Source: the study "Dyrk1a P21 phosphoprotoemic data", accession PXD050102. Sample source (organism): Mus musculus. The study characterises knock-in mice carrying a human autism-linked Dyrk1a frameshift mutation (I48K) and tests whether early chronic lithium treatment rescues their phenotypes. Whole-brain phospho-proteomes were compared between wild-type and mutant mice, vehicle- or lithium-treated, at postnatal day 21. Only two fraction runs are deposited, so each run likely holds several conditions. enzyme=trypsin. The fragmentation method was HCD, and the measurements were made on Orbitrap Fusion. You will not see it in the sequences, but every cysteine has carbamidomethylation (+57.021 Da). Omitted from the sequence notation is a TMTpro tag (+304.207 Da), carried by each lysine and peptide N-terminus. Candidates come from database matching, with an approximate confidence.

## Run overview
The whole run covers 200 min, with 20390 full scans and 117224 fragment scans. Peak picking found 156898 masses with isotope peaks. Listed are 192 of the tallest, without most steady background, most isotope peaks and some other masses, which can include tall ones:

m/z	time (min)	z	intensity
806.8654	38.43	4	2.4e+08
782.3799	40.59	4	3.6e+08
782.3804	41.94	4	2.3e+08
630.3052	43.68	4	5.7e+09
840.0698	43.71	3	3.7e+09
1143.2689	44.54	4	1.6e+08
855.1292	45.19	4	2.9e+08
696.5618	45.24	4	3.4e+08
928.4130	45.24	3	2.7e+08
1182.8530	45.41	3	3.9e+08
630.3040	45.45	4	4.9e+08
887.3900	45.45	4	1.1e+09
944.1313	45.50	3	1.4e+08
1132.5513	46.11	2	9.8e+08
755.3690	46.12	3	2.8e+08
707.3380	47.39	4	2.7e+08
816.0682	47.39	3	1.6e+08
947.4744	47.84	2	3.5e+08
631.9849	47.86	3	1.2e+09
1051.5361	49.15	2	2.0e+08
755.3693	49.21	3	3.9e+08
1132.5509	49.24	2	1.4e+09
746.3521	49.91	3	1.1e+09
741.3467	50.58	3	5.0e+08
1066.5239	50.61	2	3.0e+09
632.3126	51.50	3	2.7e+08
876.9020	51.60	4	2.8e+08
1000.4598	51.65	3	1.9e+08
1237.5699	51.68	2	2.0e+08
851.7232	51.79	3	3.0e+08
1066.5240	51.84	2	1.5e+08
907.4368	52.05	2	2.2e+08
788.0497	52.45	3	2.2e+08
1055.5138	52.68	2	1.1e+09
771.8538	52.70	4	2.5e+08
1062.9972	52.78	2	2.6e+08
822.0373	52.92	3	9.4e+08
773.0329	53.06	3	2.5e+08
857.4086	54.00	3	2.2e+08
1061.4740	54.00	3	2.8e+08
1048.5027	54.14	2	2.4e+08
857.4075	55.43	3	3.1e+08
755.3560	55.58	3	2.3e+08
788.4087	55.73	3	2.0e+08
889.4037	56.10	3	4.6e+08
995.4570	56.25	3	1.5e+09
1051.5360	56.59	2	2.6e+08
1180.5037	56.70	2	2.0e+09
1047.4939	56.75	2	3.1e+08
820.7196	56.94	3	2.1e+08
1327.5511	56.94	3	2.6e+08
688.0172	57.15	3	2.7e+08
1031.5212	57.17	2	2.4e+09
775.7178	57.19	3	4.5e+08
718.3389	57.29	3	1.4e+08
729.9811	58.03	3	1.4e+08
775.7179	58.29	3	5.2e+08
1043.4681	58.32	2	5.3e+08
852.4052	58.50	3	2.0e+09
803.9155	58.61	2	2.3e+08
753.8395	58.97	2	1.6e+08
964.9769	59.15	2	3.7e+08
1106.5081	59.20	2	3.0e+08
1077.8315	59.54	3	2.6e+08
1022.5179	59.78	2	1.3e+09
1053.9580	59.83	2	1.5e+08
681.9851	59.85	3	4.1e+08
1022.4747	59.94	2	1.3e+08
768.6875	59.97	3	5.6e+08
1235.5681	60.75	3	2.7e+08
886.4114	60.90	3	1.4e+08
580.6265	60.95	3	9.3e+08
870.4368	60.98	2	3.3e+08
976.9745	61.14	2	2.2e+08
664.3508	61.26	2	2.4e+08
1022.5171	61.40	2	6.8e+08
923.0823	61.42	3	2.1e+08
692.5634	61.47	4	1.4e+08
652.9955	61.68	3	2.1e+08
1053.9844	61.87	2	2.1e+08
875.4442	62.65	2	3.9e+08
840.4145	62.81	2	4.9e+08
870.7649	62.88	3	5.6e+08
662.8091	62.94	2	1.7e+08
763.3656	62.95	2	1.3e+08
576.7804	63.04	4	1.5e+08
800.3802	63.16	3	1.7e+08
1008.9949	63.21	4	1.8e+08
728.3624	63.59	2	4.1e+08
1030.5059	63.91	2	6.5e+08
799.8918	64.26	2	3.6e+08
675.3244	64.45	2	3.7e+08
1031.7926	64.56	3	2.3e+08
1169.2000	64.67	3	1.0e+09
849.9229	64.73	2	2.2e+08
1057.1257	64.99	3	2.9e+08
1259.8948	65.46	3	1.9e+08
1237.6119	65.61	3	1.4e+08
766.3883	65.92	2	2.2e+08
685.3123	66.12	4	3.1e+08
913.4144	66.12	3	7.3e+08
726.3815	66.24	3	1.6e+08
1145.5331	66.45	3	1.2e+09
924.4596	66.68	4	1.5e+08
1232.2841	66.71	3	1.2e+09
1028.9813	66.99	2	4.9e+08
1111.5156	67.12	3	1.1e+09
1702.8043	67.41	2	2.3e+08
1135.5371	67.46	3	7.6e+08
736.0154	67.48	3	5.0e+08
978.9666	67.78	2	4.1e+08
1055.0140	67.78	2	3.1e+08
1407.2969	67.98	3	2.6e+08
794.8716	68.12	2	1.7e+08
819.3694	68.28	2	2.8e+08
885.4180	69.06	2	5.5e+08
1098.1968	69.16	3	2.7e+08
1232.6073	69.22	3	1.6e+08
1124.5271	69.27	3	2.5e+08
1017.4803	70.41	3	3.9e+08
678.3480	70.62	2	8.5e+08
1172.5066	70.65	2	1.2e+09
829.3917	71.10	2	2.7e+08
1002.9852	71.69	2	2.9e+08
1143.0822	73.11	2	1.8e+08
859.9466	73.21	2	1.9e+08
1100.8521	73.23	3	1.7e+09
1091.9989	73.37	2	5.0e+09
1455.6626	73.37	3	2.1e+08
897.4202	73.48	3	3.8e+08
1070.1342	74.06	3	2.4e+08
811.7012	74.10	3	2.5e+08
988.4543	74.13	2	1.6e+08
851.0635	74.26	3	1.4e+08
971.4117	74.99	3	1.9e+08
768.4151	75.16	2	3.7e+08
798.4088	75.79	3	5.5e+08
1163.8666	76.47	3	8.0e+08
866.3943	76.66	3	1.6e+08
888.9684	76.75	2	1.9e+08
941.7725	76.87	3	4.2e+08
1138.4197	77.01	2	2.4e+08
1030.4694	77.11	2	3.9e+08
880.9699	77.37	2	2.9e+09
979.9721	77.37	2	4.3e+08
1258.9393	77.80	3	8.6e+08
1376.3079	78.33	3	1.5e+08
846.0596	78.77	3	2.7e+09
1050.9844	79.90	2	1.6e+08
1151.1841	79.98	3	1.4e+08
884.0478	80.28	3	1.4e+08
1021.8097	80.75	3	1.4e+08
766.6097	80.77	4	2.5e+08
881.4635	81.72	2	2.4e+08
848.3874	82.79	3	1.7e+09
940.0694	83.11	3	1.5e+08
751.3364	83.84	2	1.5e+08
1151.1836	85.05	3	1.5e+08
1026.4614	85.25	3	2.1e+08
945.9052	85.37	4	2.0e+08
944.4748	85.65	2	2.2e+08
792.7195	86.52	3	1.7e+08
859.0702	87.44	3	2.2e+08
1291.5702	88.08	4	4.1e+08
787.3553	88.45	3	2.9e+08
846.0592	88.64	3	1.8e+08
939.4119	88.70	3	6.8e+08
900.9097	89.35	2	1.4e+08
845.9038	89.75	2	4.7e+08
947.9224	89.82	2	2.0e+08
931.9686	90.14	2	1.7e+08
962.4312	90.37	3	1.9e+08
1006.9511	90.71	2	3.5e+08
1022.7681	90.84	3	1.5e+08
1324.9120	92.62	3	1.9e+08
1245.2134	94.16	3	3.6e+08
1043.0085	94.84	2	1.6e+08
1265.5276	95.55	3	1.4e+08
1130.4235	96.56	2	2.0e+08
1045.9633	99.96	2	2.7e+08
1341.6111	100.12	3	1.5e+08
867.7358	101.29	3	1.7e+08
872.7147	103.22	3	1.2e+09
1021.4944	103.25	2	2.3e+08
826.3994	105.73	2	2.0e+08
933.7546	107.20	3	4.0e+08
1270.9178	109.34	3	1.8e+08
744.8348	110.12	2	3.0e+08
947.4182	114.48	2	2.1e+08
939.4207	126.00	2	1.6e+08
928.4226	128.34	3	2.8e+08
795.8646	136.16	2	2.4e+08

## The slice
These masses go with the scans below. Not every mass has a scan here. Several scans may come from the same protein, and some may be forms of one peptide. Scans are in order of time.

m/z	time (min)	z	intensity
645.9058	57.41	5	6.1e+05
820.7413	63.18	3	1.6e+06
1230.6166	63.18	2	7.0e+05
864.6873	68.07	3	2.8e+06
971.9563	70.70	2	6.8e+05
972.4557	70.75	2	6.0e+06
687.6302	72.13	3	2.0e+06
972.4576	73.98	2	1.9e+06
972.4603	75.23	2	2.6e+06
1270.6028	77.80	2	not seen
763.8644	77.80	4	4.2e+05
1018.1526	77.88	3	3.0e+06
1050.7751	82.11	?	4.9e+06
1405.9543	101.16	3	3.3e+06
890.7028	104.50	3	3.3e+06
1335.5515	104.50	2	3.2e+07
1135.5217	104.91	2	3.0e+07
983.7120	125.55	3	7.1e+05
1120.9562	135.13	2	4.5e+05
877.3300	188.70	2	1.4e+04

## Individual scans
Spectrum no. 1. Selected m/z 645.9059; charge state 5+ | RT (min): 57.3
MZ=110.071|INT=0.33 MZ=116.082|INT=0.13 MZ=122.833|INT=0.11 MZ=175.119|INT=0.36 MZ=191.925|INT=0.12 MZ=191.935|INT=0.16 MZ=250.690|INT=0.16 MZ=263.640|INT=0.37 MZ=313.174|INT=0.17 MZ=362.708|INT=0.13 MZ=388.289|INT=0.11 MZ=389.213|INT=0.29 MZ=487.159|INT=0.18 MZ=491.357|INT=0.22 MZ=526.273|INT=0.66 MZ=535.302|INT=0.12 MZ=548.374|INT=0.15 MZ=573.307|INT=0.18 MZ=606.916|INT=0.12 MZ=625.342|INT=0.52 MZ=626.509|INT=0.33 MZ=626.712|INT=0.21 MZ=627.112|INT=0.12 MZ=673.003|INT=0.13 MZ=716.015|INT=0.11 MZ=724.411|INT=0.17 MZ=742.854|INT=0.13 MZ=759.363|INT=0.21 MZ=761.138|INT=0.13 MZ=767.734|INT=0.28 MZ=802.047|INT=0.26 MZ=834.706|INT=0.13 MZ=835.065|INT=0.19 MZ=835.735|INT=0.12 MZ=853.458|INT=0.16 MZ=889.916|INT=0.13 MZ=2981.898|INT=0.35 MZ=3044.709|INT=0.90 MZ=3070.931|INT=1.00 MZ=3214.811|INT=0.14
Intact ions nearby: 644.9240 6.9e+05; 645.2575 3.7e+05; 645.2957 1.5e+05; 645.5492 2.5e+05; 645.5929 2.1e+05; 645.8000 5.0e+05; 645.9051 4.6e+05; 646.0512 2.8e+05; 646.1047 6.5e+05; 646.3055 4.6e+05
Possible identities:
* T[Phospho]QELRSAKDS[Phospho]DDEEEVVHVDR: low, 55%
* T[Phospho]QELRS[Phospho]AKDSDDEEEVVHVDR: very low, 25%
* TQELRS[Phospho]AKDS[Phospho]DDEEEVVHVDR: very low, 5%
From: Syntaxin-1B (Stx1b, P61264)
Matched peaks for the leading candidate: 110.071: imm H; 175.119: y1; 263.640: y4(2+); 313.174: y5(2+); 362.708: y6(2+); 389.213: y3; 526.273: y4; 573.307: b9(3+); 625.342: y5; 724.411: y6; 834.706: b15(3+); 853.458: y7

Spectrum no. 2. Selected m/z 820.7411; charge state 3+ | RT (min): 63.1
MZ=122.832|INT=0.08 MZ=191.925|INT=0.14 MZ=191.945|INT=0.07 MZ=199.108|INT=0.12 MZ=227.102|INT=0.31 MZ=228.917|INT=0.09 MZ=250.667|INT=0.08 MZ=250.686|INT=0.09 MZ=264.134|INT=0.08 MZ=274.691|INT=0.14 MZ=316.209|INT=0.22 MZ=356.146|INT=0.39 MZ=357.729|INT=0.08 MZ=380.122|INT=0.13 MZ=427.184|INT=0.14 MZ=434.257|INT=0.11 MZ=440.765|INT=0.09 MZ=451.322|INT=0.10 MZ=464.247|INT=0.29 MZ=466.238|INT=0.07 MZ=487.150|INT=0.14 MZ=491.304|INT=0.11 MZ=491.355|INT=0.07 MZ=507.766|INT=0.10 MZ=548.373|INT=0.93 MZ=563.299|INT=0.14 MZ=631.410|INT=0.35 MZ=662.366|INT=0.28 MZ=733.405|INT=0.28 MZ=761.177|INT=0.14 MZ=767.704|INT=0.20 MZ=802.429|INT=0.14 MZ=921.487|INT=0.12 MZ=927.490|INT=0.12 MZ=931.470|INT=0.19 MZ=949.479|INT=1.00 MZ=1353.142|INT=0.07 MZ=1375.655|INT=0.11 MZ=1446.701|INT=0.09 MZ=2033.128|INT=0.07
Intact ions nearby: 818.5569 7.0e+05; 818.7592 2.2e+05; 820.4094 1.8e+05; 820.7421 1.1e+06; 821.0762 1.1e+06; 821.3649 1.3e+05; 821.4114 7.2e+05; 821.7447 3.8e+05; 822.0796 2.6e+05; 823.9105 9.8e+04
Possible identities:
* EEVASEPEEAASPTT[Phospho]PK: high, 99%
From: Nucleolar protein 56 (Nop56, Q9D6Z1)
Matched peaks: 199.108: internal PT; 227.102: internal EP; 274.691: y2(2+); 316.209: y3-98(2+); 356.146: internal EPE; 380.122: internal PTT[Phospho]; 427.184: internal PEEA; 434.257: b1; 451.322: y1; 464.247: y5(2+); 507.766: y6(2+); 548.373: y2; 563.299: b2; 631.410: y3-98; 662.366: b3; 733.405: b4; 802.429: b5-18; 921.487: a6; 927.490: y5; 931.470: b6-18; 949.479: b6; 1375.655: b10; 1446.701: b11

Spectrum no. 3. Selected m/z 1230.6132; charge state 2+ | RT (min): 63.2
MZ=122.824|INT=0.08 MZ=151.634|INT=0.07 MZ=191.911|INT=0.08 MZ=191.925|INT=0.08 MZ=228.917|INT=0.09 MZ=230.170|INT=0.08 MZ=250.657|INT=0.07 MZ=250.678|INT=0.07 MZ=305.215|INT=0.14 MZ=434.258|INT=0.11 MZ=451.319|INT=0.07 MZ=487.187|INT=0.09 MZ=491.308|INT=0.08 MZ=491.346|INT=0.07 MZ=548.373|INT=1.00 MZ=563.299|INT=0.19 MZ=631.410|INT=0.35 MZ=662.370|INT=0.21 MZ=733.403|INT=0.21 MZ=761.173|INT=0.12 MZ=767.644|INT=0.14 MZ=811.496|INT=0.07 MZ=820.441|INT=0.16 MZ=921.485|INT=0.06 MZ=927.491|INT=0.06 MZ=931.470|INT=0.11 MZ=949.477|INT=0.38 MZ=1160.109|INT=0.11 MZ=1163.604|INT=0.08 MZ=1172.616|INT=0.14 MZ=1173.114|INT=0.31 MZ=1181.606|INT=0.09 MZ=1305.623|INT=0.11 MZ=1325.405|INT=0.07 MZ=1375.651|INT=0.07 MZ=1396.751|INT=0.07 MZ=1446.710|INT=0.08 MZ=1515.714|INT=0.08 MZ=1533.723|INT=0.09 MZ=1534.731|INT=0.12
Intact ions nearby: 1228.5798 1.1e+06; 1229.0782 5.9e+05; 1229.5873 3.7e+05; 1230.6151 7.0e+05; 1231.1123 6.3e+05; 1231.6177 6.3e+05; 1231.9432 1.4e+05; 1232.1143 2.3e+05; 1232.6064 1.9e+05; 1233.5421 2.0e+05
The same neutral mass as scan 2, at another charge and at about the same time. Recurring here: that scan's b3, b4, b6, b10, b11, y1, y2 and y5.
Possible identities:
* EEVASEPEEAASPTT[Phospho]PK: high, 98%
From: Nucleolar protein 56 (Nop56, Q9D6Z1)
Matched peaks: 305.215: whole tag; 434.258: b1; 451.319: y1; 548.373: y2; 563.299: b2; 631.410: y3-98; 662.370: b3; 733.403: b4; 820.441: b5; 921.485: a6; 927.491: y5; 931.470: b6-18; 949.477: b6; 1181.606: parent-98(2+); 1375.651: b10; 1446.710: b11; 1515.714: b12-18; 1533.723: b12; 1534.731: b12 iso1

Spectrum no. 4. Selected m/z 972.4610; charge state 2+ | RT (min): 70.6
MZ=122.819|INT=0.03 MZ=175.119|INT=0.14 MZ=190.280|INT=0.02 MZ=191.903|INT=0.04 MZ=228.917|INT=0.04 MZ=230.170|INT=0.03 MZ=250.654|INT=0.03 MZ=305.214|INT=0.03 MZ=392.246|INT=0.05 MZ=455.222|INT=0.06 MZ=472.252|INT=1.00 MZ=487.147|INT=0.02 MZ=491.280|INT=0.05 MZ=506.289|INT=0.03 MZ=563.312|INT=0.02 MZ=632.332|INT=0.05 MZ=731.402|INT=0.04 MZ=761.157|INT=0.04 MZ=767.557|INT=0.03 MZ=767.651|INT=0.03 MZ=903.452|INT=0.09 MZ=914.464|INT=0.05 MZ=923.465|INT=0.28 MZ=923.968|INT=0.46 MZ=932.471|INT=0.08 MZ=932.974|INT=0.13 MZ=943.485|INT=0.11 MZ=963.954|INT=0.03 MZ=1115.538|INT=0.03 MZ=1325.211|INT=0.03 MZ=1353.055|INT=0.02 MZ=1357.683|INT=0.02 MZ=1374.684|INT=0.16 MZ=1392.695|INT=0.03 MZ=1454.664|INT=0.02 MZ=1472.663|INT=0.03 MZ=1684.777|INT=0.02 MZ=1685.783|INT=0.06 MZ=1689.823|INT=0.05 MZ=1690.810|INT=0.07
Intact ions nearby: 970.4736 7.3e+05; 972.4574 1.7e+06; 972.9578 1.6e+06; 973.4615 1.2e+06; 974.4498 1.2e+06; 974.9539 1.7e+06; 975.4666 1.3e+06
Possible identities:
* SGGGSVGN[Deamidated]GS[Phospho]VLDPAER: medium, 75%
* SGGGS[Phospho]VGNGSVLDPAER with an M+1 precursor: very low, 5%
From: Isoform PLEC-0,1C of Plectin (Plec, Q9QXS1-6)
Matched peaks for the leading candidate: 175.119: y1; 305.214: whole tag; 392.246: b1; 455.222: y4-17; 472.252: y4; 506.289: b3; 563.312: b4; 632.332: b5-18; 731.402: b6-18; 903.452: b8-18; 923.465: parent-98(2+); 923.968: parent-98(2+) iso1; 1374.684: b13-98; 1472.663: b13

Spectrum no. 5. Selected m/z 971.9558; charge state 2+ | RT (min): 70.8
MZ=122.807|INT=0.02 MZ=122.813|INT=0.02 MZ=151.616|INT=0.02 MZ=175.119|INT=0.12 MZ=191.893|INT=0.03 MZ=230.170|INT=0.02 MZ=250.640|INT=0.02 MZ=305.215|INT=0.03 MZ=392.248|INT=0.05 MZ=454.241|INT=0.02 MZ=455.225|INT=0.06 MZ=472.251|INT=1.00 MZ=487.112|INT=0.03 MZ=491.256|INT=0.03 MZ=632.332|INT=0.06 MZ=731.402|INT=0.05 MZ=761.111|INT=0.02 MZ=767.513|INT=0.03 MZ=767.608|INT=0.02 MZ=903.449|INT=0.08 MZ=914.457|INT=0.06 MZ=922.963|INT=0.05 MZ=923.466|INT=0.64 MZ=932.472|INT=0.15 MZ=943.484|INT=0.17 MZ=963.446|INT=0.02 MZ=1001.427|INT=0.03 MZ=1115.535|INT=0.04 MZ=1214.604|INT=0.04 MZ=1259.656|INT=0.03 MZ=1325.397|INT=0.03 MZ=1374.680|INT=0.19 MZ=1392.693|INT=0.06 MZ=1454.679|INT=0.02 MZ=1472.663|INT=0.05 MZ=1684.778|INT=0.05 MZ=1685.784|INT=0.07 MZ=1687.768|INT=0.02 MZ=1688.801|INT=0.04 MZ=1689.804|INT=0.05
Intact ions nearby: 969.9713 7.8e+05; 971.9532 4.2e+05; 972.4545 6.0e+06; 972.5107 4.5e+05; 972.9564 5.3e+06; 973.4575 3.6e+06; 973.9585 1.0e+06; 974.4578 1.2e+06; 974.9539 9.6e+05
Possible identities:
* SGGGS[Phospho]VGNGSVLDPAER: fairly high, 85%
From: Isoform PLEC-0,1C of Plectin (Plec, Q9QXS1-6)
Matched peaks: 175.119: y1; 305.215: whole tag; 392.248: b1; 454.241: y4-18; 455.225: y4-17; 472.251: y4; 632.332: b5-98; 731.402: b6-98; 922.963: parent-98(2+); 943.484: y9; 963.446: parent-17(2+)

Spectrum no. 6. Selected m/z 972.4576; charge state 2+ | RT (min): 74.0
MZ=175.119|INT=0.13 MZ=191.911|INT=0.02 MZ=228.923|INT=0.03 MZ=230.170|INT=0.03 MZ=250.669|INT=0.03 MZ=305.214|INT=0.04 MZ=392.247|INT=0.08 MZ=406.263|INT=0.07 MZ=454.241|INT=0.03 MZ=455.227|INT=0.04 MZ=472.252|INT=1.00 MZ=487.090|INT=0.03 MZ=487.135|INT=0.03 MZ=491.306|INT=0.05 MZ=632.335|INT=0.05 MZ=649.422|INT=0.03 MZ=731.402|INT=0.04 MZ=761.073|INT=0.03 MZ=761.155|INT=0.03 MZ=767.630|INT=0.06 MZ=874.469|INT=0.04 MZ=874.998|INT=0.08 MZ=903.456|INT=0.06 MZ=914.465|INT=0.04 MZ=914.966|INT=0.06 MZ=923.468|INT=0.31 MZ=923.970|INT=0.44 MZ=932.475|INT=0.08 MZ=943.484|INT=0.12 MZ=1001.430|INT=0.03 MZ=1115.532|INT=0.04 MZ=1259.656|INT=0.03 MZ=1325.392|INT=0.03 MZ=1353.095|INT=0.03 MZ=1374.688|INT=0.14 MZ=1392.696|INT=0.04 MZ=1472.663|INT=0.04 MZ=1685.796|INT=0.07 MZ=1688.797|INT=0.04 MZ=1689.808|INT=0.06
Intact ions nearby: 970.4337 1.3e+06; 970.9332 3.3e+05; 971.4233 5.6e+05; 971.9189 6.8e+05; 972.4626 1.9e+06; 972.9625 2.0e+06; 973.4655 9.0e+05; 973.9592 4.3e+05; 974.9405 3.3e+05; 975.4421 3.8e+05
Relative to scan 5, the neutral mass is about 1.00 Da heavier. Recurring here: that scan's b1, y1, y4 and y9.
Possible identities:
* SGGGS[Phospho]VGN[Deamidated]GSVLDPAER: fairly high, 90%
From: Isoform PLEC-0,1C of Plectin (Plec, Q9QXS1-6)
Matched peaks: 175.119: y1; 305.214: whole tag; 392.247: b1; 454.241: y4-18; 455.227: y4-17; 472.252: y4; 632.335: b5-98; 731.402: b6-98; 903.456: b8-98; 923.468: parent-98(2+); 923.970: parent-98(2+) iso1; 943.484: y9; 1001.430: b8; 1115.532: y11; 1259.656: b12-98; 1374.688: b13-98; 1472.663: b13

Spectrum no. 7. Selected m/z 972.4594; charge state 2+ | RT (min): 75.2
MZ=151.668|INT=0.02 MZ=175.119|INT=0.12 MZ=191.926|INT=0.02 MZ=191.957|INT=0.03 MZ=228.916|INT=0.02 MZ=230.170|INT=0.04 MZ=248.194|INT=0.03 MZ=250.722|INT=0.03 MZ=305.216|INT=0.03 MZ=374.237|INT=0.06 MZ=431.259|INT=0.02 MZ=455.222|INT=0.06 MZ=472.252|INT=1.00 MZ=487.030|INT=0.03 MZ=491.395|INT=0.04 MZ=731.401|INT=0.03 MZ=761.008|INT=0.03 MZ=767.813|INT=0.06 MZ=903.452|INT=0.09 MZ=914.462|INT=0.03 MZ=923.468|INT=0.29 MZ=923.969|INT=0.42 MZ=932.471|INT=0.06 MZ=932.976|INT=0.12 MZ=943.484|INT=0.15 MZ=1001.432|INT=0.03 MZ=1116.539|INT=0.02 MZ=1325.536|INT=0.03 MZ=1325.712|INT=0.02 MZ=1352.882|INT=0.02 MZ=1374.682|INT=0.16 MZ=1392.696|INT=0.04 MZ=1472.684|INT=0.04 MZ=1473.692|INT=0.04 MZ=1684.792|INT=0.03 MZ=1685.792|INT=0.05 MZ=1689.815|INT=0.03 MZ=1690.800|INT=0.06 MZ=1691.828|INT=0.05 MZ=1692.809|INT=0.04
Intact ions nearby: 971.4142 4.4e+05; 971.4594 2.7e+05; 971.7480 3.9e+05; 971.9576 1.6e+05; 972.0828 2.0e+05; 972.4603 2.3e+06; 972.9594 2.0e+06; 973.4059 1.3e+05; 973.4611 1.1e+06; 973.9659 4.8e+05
The same precursor as scan 6. A modification may sit on another residue here, which would move the fragments between the two sites. Recurring here: that scan's b8, y1, y4 and y9.
Possible identities:
* S[Phospho]GGGSVGN[Deamidated]GSVLDPAER: fairly high, 90%
From: Isoform PLEC-0,1C of Plectin (Plec, Q9QXS1-6)
Matched peaks: 175.119: y1; 305.216: whole tag; 431.259: b2-98; 455.222: y4-17; 472.252: y4; 731.401: b6-98; 903.452: b8-98; 923.468: parent-98(2+); 923.969: parent-98(2+) iso1; 943.484: y9; 1001.432: b8; 1374.682: b13-98

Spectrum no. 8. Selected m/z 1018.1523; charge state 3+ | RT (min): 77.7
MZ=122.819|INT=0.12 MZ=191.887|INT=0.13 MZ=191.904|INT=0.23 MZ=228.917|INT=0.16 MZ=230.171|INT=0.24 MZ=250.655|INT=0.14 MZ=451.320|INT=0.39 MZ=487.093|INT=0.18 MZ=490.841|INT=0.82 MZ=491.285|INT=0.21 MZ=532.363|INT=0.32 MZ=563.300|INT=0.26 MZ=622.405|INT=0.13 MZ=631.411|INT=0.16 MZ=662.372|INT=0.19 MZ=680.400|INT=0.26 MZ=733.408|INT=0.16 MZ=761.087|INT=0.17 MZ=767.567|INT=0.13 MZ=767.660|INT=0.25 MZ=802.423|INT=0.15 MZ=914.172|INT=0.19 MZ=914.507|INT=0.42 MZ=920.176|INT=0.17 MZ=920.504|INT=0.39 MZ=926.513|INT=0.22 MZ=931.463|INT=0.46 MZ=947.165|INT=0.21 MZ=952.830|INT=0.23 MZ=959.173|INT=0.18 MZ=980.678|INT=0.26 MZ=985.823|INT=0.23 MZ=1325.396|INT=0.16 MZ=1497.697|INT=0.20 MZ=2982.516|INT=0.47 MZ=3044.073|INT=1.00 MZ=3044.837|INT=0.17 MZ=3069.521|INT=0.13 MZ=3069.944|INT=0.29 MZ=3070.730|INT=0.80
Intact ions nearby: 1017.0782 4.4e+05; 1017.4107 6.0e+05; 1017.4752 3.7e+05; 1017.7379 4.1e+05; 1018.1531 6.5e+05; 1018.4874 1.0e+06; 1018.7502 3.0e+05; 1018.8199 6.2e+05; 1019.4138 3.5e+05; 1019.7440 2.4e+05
Relative to scan 3, this peptide measures about 592.22 Da heavier. The peaks in common include scan 3's b2, b3, b4 and y1.
Possible identities:
* EEVAS[Phospho]EPEEAAS[Phospho]PTT[Phospho]PKK: fairly high, 95%
From: Nucleolar protein 56 (Nop56, Q9D6Z1)
Matched peaks: 451.320: y1; 490.841: y3(2+); 532.363: y4-98(2+); 563.300: b2; 631.411: y6-98(2+); 662.372: b3; 680.400: y6(2+); 733.408: b4; 802.423: b5-98; 931.463: b6-98; 980.678: y3

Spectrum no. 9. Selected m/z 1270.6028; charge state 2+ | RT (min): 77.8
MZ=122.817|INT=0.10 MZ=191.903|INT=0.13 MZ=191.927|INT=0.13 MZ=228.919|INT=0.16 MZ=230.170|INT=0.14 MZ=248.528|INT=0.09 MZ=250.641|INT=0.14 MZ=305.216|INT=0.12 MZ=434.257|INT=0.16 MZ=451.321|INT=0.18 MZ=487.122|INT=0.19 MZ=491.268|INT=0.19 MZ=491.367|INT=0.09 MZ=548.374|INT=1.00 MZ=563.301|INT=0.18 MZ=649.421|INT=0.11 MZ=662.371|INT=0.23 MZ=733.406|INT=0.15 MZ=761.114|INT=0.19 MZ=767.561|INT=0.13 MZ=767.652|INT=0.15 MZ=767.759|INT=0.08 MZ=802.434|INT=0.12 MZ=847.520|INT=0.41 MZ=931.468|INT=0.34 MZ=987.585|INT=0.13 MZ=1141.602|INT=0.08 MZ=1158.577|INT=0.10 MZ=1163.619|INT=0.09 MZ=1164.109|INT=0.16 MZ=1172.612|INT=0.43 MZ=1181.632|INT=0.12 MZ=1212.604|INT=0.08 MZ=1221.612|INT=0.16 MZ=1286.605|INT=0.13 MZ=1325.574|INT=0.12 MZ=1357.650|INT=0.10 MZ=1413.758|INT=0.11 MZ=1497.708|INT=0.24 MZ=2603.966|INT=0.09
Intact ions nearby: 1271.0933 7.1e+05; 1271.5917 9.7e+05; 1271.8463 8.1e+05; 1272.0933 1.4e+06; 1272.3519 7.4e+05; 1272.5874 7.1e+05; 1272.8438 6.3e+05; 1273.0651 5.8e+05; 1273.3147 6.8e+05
Relative to scan 3, this peptide measures about 79.98 Da heavier. The peaks in common include that scan's b1, b2, b3, b4, y1 and y2.
Possible identities:
* EEVAS[Phospho]EPEEAAS[Phospho]PTTPK: fairly high, 90%
From: Nucleolar protein 56 (Nop56, Q9D6Z1)
Matched peaks: 305.216: whole tag; 434.257: b1; 451.321: y1; 548.374: y2; 563.301: b2; 649.421: y3; 662.371: b3; 733.406: b4; 802.434: b5-98; 847.520: y5; 931.468: b6-98; 987.585: y7-98; 1221.612: parent-98(2+); 1286.605: b9-98; 1357.650: b10-98; 1413.758: y11-98

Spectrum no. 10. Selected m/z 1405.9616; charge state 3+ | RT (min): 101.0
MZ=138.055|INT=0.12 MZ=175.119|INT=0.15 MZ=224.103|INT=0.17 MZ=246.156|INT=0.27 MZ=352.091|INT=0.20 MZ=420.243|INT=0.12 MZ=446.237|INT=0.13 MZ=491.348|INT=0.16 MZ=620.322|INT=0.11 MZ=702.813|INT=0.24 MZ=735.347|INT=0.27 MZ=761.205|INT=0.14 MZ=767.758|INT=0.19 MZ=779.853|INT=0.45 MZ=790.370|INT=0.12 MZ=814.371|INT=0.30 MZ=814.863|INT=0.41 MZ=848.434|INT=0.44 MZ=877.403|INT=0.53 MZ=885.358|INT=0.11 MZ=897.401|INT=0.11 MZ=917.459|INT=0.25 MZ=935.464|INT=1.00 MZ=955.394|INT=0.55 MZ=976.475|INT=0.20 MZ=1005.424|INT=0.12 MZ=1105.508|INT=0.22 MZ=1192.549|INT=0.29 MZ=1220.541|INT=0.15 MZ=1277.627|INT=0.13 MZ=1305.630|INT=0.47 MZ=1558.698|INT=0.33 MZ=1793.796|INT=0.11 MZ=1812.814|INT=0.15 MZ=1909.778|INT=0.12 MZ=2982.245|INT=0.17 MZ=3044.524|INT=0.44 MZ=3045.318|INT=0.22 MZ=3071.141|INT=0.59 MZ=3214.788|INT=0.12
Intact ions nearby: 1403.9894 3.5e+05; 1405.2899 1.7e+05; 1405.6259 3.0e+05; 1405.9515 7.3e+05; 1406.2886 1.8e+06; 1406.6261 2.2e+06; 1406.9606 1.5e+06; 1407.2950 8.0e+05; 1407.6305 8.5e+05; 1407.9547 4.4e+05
Possible identities:
* DAEDLSPCLPSSSQEDTAVPSS[Phospho]PGPSDEVSNTEAEAR: fairly high, 95%
From: Gamma-tubulin complex component 6 (Tubgcp6, G5E8P0)
Matched peaks: 175.119: y1; 246.156: y2; 352.091: internal PSS[Phospho]; 420.243: b1; 446.237: y4; 620.322: b3; 702.813: y13(2+); 735.347: b4; 779.853: y15(2+); 790.370: y7; 814.371: y16-98(2+); 848.434: b5; 877.403: y8; 917.459: b6-18; 935.464: b6; 955.394: y18(2+); 976.475: y9; 1105.508: y10; 1192.549: b8; 1220.541: y11; 1305.630: b9; 1558.698: y15; 1909.778: y18

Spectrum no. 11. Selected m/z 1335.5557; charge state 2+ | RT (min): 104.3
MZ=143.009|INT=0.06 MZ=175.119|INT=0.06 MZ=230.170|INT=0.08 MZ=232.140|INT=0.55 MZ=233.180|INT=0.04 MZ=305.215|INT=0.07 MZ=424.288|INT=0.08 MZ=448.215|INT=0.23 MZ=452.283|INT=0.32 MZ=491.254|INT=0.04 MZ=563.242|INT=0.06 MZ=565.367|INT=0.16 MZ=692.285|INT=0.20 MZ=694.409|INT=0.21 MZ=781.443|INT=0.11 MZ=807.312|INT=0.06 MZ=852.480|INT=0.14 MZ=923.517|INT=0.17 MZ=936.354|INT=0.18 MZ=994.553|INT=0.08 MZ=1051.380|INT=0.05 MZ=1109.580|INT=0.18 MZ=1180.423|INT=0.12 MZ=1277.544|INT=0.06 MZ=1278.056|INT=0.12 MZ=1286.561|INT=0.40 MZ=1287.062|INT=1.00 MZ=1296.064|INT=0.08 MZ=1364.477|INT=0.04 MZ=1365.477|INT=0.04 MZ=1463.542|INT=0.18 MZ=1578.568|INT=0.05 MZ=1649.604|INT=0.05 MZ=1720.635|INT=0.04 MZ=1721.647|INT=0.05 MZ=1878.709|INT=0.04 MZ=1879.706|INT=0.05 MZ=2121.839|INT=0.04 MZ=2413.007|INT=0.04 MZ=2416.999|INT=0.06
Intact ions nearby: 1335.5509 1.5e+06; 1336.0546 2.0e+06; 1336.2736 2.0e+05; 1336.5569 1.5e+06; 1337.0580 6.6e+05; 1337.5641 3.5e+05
Possible identities:
* FLESAAADVS[Phospho]DEDEDEDTDGR: high, 99%
From: Striatin (Strn, O55106)
Matched peaks: 175.119: y1; 232.140: y2; 305.215: whole tag; 424.288: a1; 448.215: y4; 452.283: b1; 563.242: y5; 565.367: b2; 692.285: y6; 694.409: b3; 781.443: b4; 807.312: y7; 852.480: b5; 923.517: b6; 936.354: y8; 994.553: b7; 1051.380: y9; 1109.580: b8; 1180.423: y10; 1286.561: parent-98(2+); 1287.062: parent-98(2+) iso1; 1364.477: y12-98; 1365.477: y12-98 iso1; 1463.542: y13-98; 1578.568: y14-98; 1649.604: y15-98; 1720.635: y16-98; 1721.647: y16-98 iso1; 1878.709: y18-98; 1879.706: y18-98 iso1

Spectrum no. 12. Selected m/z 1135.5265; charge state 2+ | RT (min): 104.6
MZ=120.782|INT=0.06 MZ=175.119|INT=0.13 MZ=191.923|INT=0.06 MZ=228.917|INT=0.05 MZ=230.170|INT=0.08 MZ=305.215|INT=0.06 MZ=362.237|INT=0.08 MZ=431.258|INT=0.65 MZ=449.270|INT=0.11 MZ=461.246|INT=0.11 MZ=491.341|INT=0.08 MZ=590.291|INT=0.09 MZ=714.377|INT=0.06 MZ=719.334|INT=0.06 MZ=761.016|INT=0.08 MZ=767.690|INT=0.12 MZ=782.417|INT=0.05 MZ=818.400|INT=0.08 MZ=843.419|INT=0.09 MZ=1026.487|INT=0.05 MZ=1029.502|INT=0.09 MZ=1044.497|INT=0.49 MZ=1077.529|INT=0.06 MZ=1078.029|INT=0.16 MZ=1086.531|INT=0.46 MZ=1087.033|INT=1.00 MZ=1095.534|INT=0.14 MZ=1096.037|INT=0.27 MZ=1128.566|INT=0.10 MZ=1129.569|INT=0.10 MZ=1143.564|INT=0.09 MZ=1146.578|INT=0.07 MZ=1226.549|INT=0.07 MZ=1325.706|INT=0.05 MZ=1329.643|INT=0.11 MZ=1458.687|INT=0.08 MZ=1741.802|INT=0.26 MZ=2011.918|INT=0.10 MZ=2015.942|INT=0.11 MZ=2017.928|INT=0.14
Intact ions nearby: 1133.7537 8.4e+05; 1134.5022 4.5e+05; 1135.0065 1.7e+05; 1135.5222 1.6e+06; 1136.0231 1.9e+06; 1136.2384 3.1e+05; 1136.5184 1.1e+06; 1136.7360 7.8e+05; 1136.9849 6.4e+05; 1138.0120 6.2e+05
Possible identities:
* GS[Phospho]PGEEWVPEVEEASQR: high, 99%
From: Formin-2 (Fmn2, Q9JL04)
Matched peaks: 175.119: y1; 305.215: whole tag; 362.237: b1; 431.258: b2-98; 461.246: y4; 590.291: y5; 714.377: b5-98; 719.334: y6; 818.400: y7; 843.419: b6-98; 1026.487: y9-18; 1029.502: b7-98; 1044.497: y9; 1086.531: parent-98(2+); 1087.033: parent-98(2+) iso1; 1128.566: b8-98; 1129.569: b8-98 iso1; 1143.564: y10; 1226.549: b8; 1329.643: y11; 1458.687: y12; 1741.802: y15

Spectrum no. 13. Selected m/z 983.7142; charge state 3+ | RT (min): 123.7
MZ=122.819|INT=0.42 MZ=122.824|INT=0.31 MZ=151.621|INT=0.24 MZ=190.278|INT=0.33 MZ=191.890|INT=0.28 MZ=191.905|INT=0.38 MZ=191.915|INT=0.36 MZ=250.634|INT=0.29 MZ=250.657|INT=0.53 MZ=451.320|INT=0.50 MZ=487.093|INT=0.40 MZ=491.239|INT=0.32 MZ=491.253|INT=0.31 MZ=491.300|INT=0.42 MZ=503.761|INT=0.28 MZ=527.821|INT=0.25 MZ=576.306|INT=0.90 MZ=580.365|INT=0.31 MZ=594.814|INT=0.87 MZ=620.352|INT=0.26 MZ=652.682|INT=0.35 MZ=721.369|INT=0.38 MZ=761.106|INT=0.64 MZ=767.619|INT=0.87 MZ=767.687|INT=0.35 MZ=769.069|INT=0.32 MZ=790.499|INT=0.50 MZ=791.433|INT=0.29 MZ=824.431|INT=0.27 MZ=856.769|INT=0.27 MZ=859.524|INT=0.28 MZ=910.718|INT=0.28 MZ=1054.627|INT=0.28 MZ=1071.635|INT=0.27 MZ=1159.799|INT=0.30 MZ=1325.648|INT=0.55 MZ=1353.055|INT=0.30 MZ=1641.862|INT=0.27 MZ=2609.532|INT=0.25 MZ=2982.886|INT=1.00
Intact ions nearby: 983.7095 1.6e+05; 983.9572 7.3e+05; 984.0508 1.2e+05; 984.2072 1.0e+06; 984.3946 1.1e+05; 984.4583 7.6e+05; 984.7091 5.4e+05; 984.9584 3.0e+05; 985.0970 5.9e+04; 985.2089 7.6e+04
Possible identities: unassigned

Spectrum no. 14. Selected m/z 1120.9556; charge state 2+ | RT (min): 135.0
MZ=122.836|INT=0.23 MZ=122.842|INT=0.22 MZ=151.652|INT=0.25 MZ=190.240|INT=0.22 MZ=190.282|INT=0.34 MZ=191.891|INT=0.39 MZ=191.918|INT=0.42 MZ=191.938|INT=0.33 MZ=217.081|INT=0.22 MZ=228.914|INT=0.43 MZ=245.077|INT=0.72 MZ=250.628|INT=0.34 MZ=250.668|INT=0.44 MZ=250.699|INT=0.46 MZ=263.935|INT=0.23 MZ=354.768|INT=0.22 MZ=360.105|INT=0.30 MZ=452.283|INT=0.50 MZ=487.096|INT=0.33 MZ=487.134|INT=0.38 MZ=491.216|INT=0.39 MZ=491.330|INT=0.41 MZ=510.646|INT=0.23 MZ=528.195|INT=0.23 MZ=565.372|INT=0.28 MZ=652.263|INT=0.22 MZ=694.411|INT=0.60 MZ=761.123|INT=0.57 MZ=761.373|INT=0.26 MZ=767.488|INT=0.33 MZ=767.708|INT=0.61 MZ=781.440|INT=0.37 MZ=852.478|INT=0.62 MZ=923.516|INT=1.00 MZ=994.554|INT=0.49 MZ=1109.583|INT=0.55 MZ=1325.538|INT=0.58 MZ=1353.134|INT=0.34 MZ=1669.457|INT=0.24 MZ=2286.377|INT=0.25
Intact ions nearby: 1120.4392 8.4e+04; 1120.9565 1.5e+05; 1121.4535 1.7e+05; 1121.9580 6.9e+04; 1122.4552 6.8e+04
Compared with scan 11, this peptide measures about 429.20 Da lighter. Recurring here: scan 11's b1, b2, b3, b4, b5, b6, b7 and b8.
Possible identities:
* FLESAAADVS[Phospho]DEDEDED: high, 99%
From: Striatin (Strn, O55106)
Matched peaks: 245.077: y2-18; 360.105: y3-18; 452.283: b1; 565.372: b2; 694.411: b3; 781.440: b4; 852.478: b5; 923.516: b6; 994.554: b7; 1109.583: b8

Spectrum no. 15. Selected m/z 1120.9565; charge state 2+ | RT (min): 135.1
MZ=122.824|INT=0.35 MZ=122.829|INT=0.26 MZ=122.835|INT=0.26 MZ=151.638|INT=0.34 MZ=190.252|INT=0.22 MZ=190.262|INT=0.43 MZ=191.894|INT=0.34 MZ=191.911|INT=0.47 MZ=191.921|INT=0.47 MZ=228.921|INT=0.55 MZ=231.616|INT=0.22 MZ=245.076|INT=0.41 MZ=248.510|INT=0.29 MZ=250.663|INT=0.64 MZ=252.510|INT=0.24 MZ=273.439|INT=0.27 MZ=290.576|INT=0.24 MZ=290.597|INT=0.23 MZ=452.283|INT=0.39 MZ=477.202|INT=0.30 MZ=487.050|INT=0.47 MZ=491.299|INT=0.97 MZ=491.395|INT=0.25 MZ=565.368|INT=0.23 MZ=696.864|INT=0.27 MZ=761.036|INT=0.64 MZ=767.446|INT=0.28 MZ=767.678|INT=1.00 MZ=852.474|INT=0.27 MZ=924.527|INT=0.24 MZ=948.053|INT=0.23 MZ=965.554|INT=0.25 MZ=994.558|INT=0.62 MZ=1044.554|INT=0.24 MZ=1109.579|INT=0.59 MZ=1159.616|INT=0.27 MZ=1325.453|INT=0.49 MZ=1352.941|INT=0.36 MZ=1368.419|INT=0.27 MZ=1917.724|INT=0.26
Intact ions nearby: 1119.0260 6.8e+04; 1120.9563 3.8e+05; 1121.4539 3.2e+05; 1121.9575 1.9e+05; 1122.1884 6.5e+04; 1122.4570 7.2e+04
The same precursor as scan 14 and at about the same time. Recurring here: scan 14's b1, b2, b5, b7 and b8.
Possible identities:
* FLESAAADVS[Phospho]DEDEDED: medium, 75%
From: Striatin (Strn, O55106), if the peptide is right
Matched peaks: 245.076: y2-18; 452.283: b1; 565.368: b2; 852.474: b5; 994.558: b7; 1109.579: b8

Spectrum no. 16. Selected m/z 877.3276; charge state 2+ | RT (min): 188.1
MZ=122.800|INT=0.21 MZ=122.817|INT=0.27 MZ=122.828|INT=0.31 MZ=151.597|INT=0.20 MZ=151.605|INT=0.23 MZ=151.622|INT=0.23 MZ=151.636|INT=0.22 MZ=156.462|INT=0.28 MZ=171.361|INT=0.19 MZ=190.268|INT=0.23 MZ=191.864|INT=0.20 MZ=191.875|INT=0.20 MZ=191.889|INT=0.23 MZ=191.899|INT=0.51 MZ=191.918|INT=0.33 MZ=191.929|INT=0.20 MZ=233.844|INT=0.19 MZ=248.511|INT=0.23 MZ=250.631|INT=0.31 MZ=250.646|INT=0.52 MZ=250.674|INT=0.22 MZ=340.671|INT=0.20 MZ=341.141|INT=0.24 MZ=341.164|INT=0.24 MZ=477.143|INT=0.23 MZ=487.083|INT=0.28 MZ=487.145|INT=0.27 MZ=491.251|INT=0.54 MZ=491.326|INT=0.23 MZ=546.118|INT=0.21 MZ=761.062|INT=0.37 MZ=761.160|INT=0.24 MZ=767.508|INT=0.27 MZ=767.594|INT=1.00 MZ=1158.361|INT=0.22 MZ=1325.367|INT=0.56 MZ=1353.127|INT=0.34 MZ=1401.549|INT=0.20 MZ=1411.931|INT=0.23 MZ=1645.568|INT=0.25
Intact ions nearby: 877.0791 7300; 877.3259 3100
Possible identities: none found

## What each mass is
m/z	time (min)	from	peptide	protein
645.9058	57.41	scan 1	T[Phospho]QELRSAKDS[Phospho]DDEEEVVHVDR (site uncertain)	Stx1b
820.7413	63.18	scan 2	EEVASEPEEAASPTT[Phospho]PK	Nop56
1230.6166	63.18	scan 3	EEVASEPEEAASPTT[Phospho]PK	Nop56
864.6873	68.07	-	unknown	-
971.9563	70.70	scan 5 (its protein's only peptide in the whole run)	SGGGS[Phospho]VGNGSVLDPAER	Plec (rests on one peptide)
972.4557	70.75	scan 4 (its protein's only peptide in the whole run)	SGGGSVGN[Deamidated]GS[Phospho]VLDPAER (modification uncertain)	Plec (rests on one peptide)
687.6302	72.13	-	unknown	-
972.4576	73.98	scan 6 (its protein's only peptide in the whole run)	SGGGS[Phospho]VGN[Deamidated]GSVLDPAER	Plec (rests on one peptide)
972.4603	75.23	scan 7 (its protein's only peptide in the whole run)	S[Phospho]GGGSVGN[Deamidated]GSVLDPAER	Plec (rests on one peptide)
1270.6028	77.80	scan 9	EEVAS[Phospho]EPEEAAS[Phospho]PTTPK	Nop56
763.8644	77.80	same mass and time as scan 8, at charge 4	EEVAS[Phospho]EPEEAAS[Phospho]PTT[Phospho]PKK	Nop56
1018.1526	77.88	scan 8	EEVAS[Phospho]EPEEAAS[Phospho]PTT[Phospho]PKK	Nop56
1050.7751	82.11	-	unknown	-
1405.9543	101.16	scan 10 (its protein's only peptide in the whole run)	DAEDLSPCLPSSSQEDTAVPSS[Phospho]PGPSDEVSNTEAEAR	Tubgcp6 (rests on one peptide)
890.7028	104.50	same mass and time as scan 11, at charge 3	FLESAAADVS[Phospho]DEDEDEDTDGR	Strn
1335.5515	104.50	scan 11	FLESAAADVS[Phospho]DEDEDEDTDGR	Strn
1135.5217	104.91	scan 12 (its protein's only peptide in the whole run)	GS[Phospho]PGEEWVPEVEEASQR	Fmn2 (rests on one peptide)
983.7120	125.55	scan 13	unknown	-
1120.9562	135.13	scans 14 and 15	FLESAAADVS[Phospho]DEDEDED	Strn
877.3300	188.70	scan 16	unknown	-

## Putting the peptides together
- Scans 2, 3, 8 and 9: 2 peptides of Nucleolar protein 56 (Nop56, Q9D6Z1). These scans cover residues 532-549 of its 580 residues.
- Scans 11 and 14: 2 peptides of Striatin (Strn, O55106). These scans cover residues 236-256 of its 780 residues. Scan 15 may belong here too.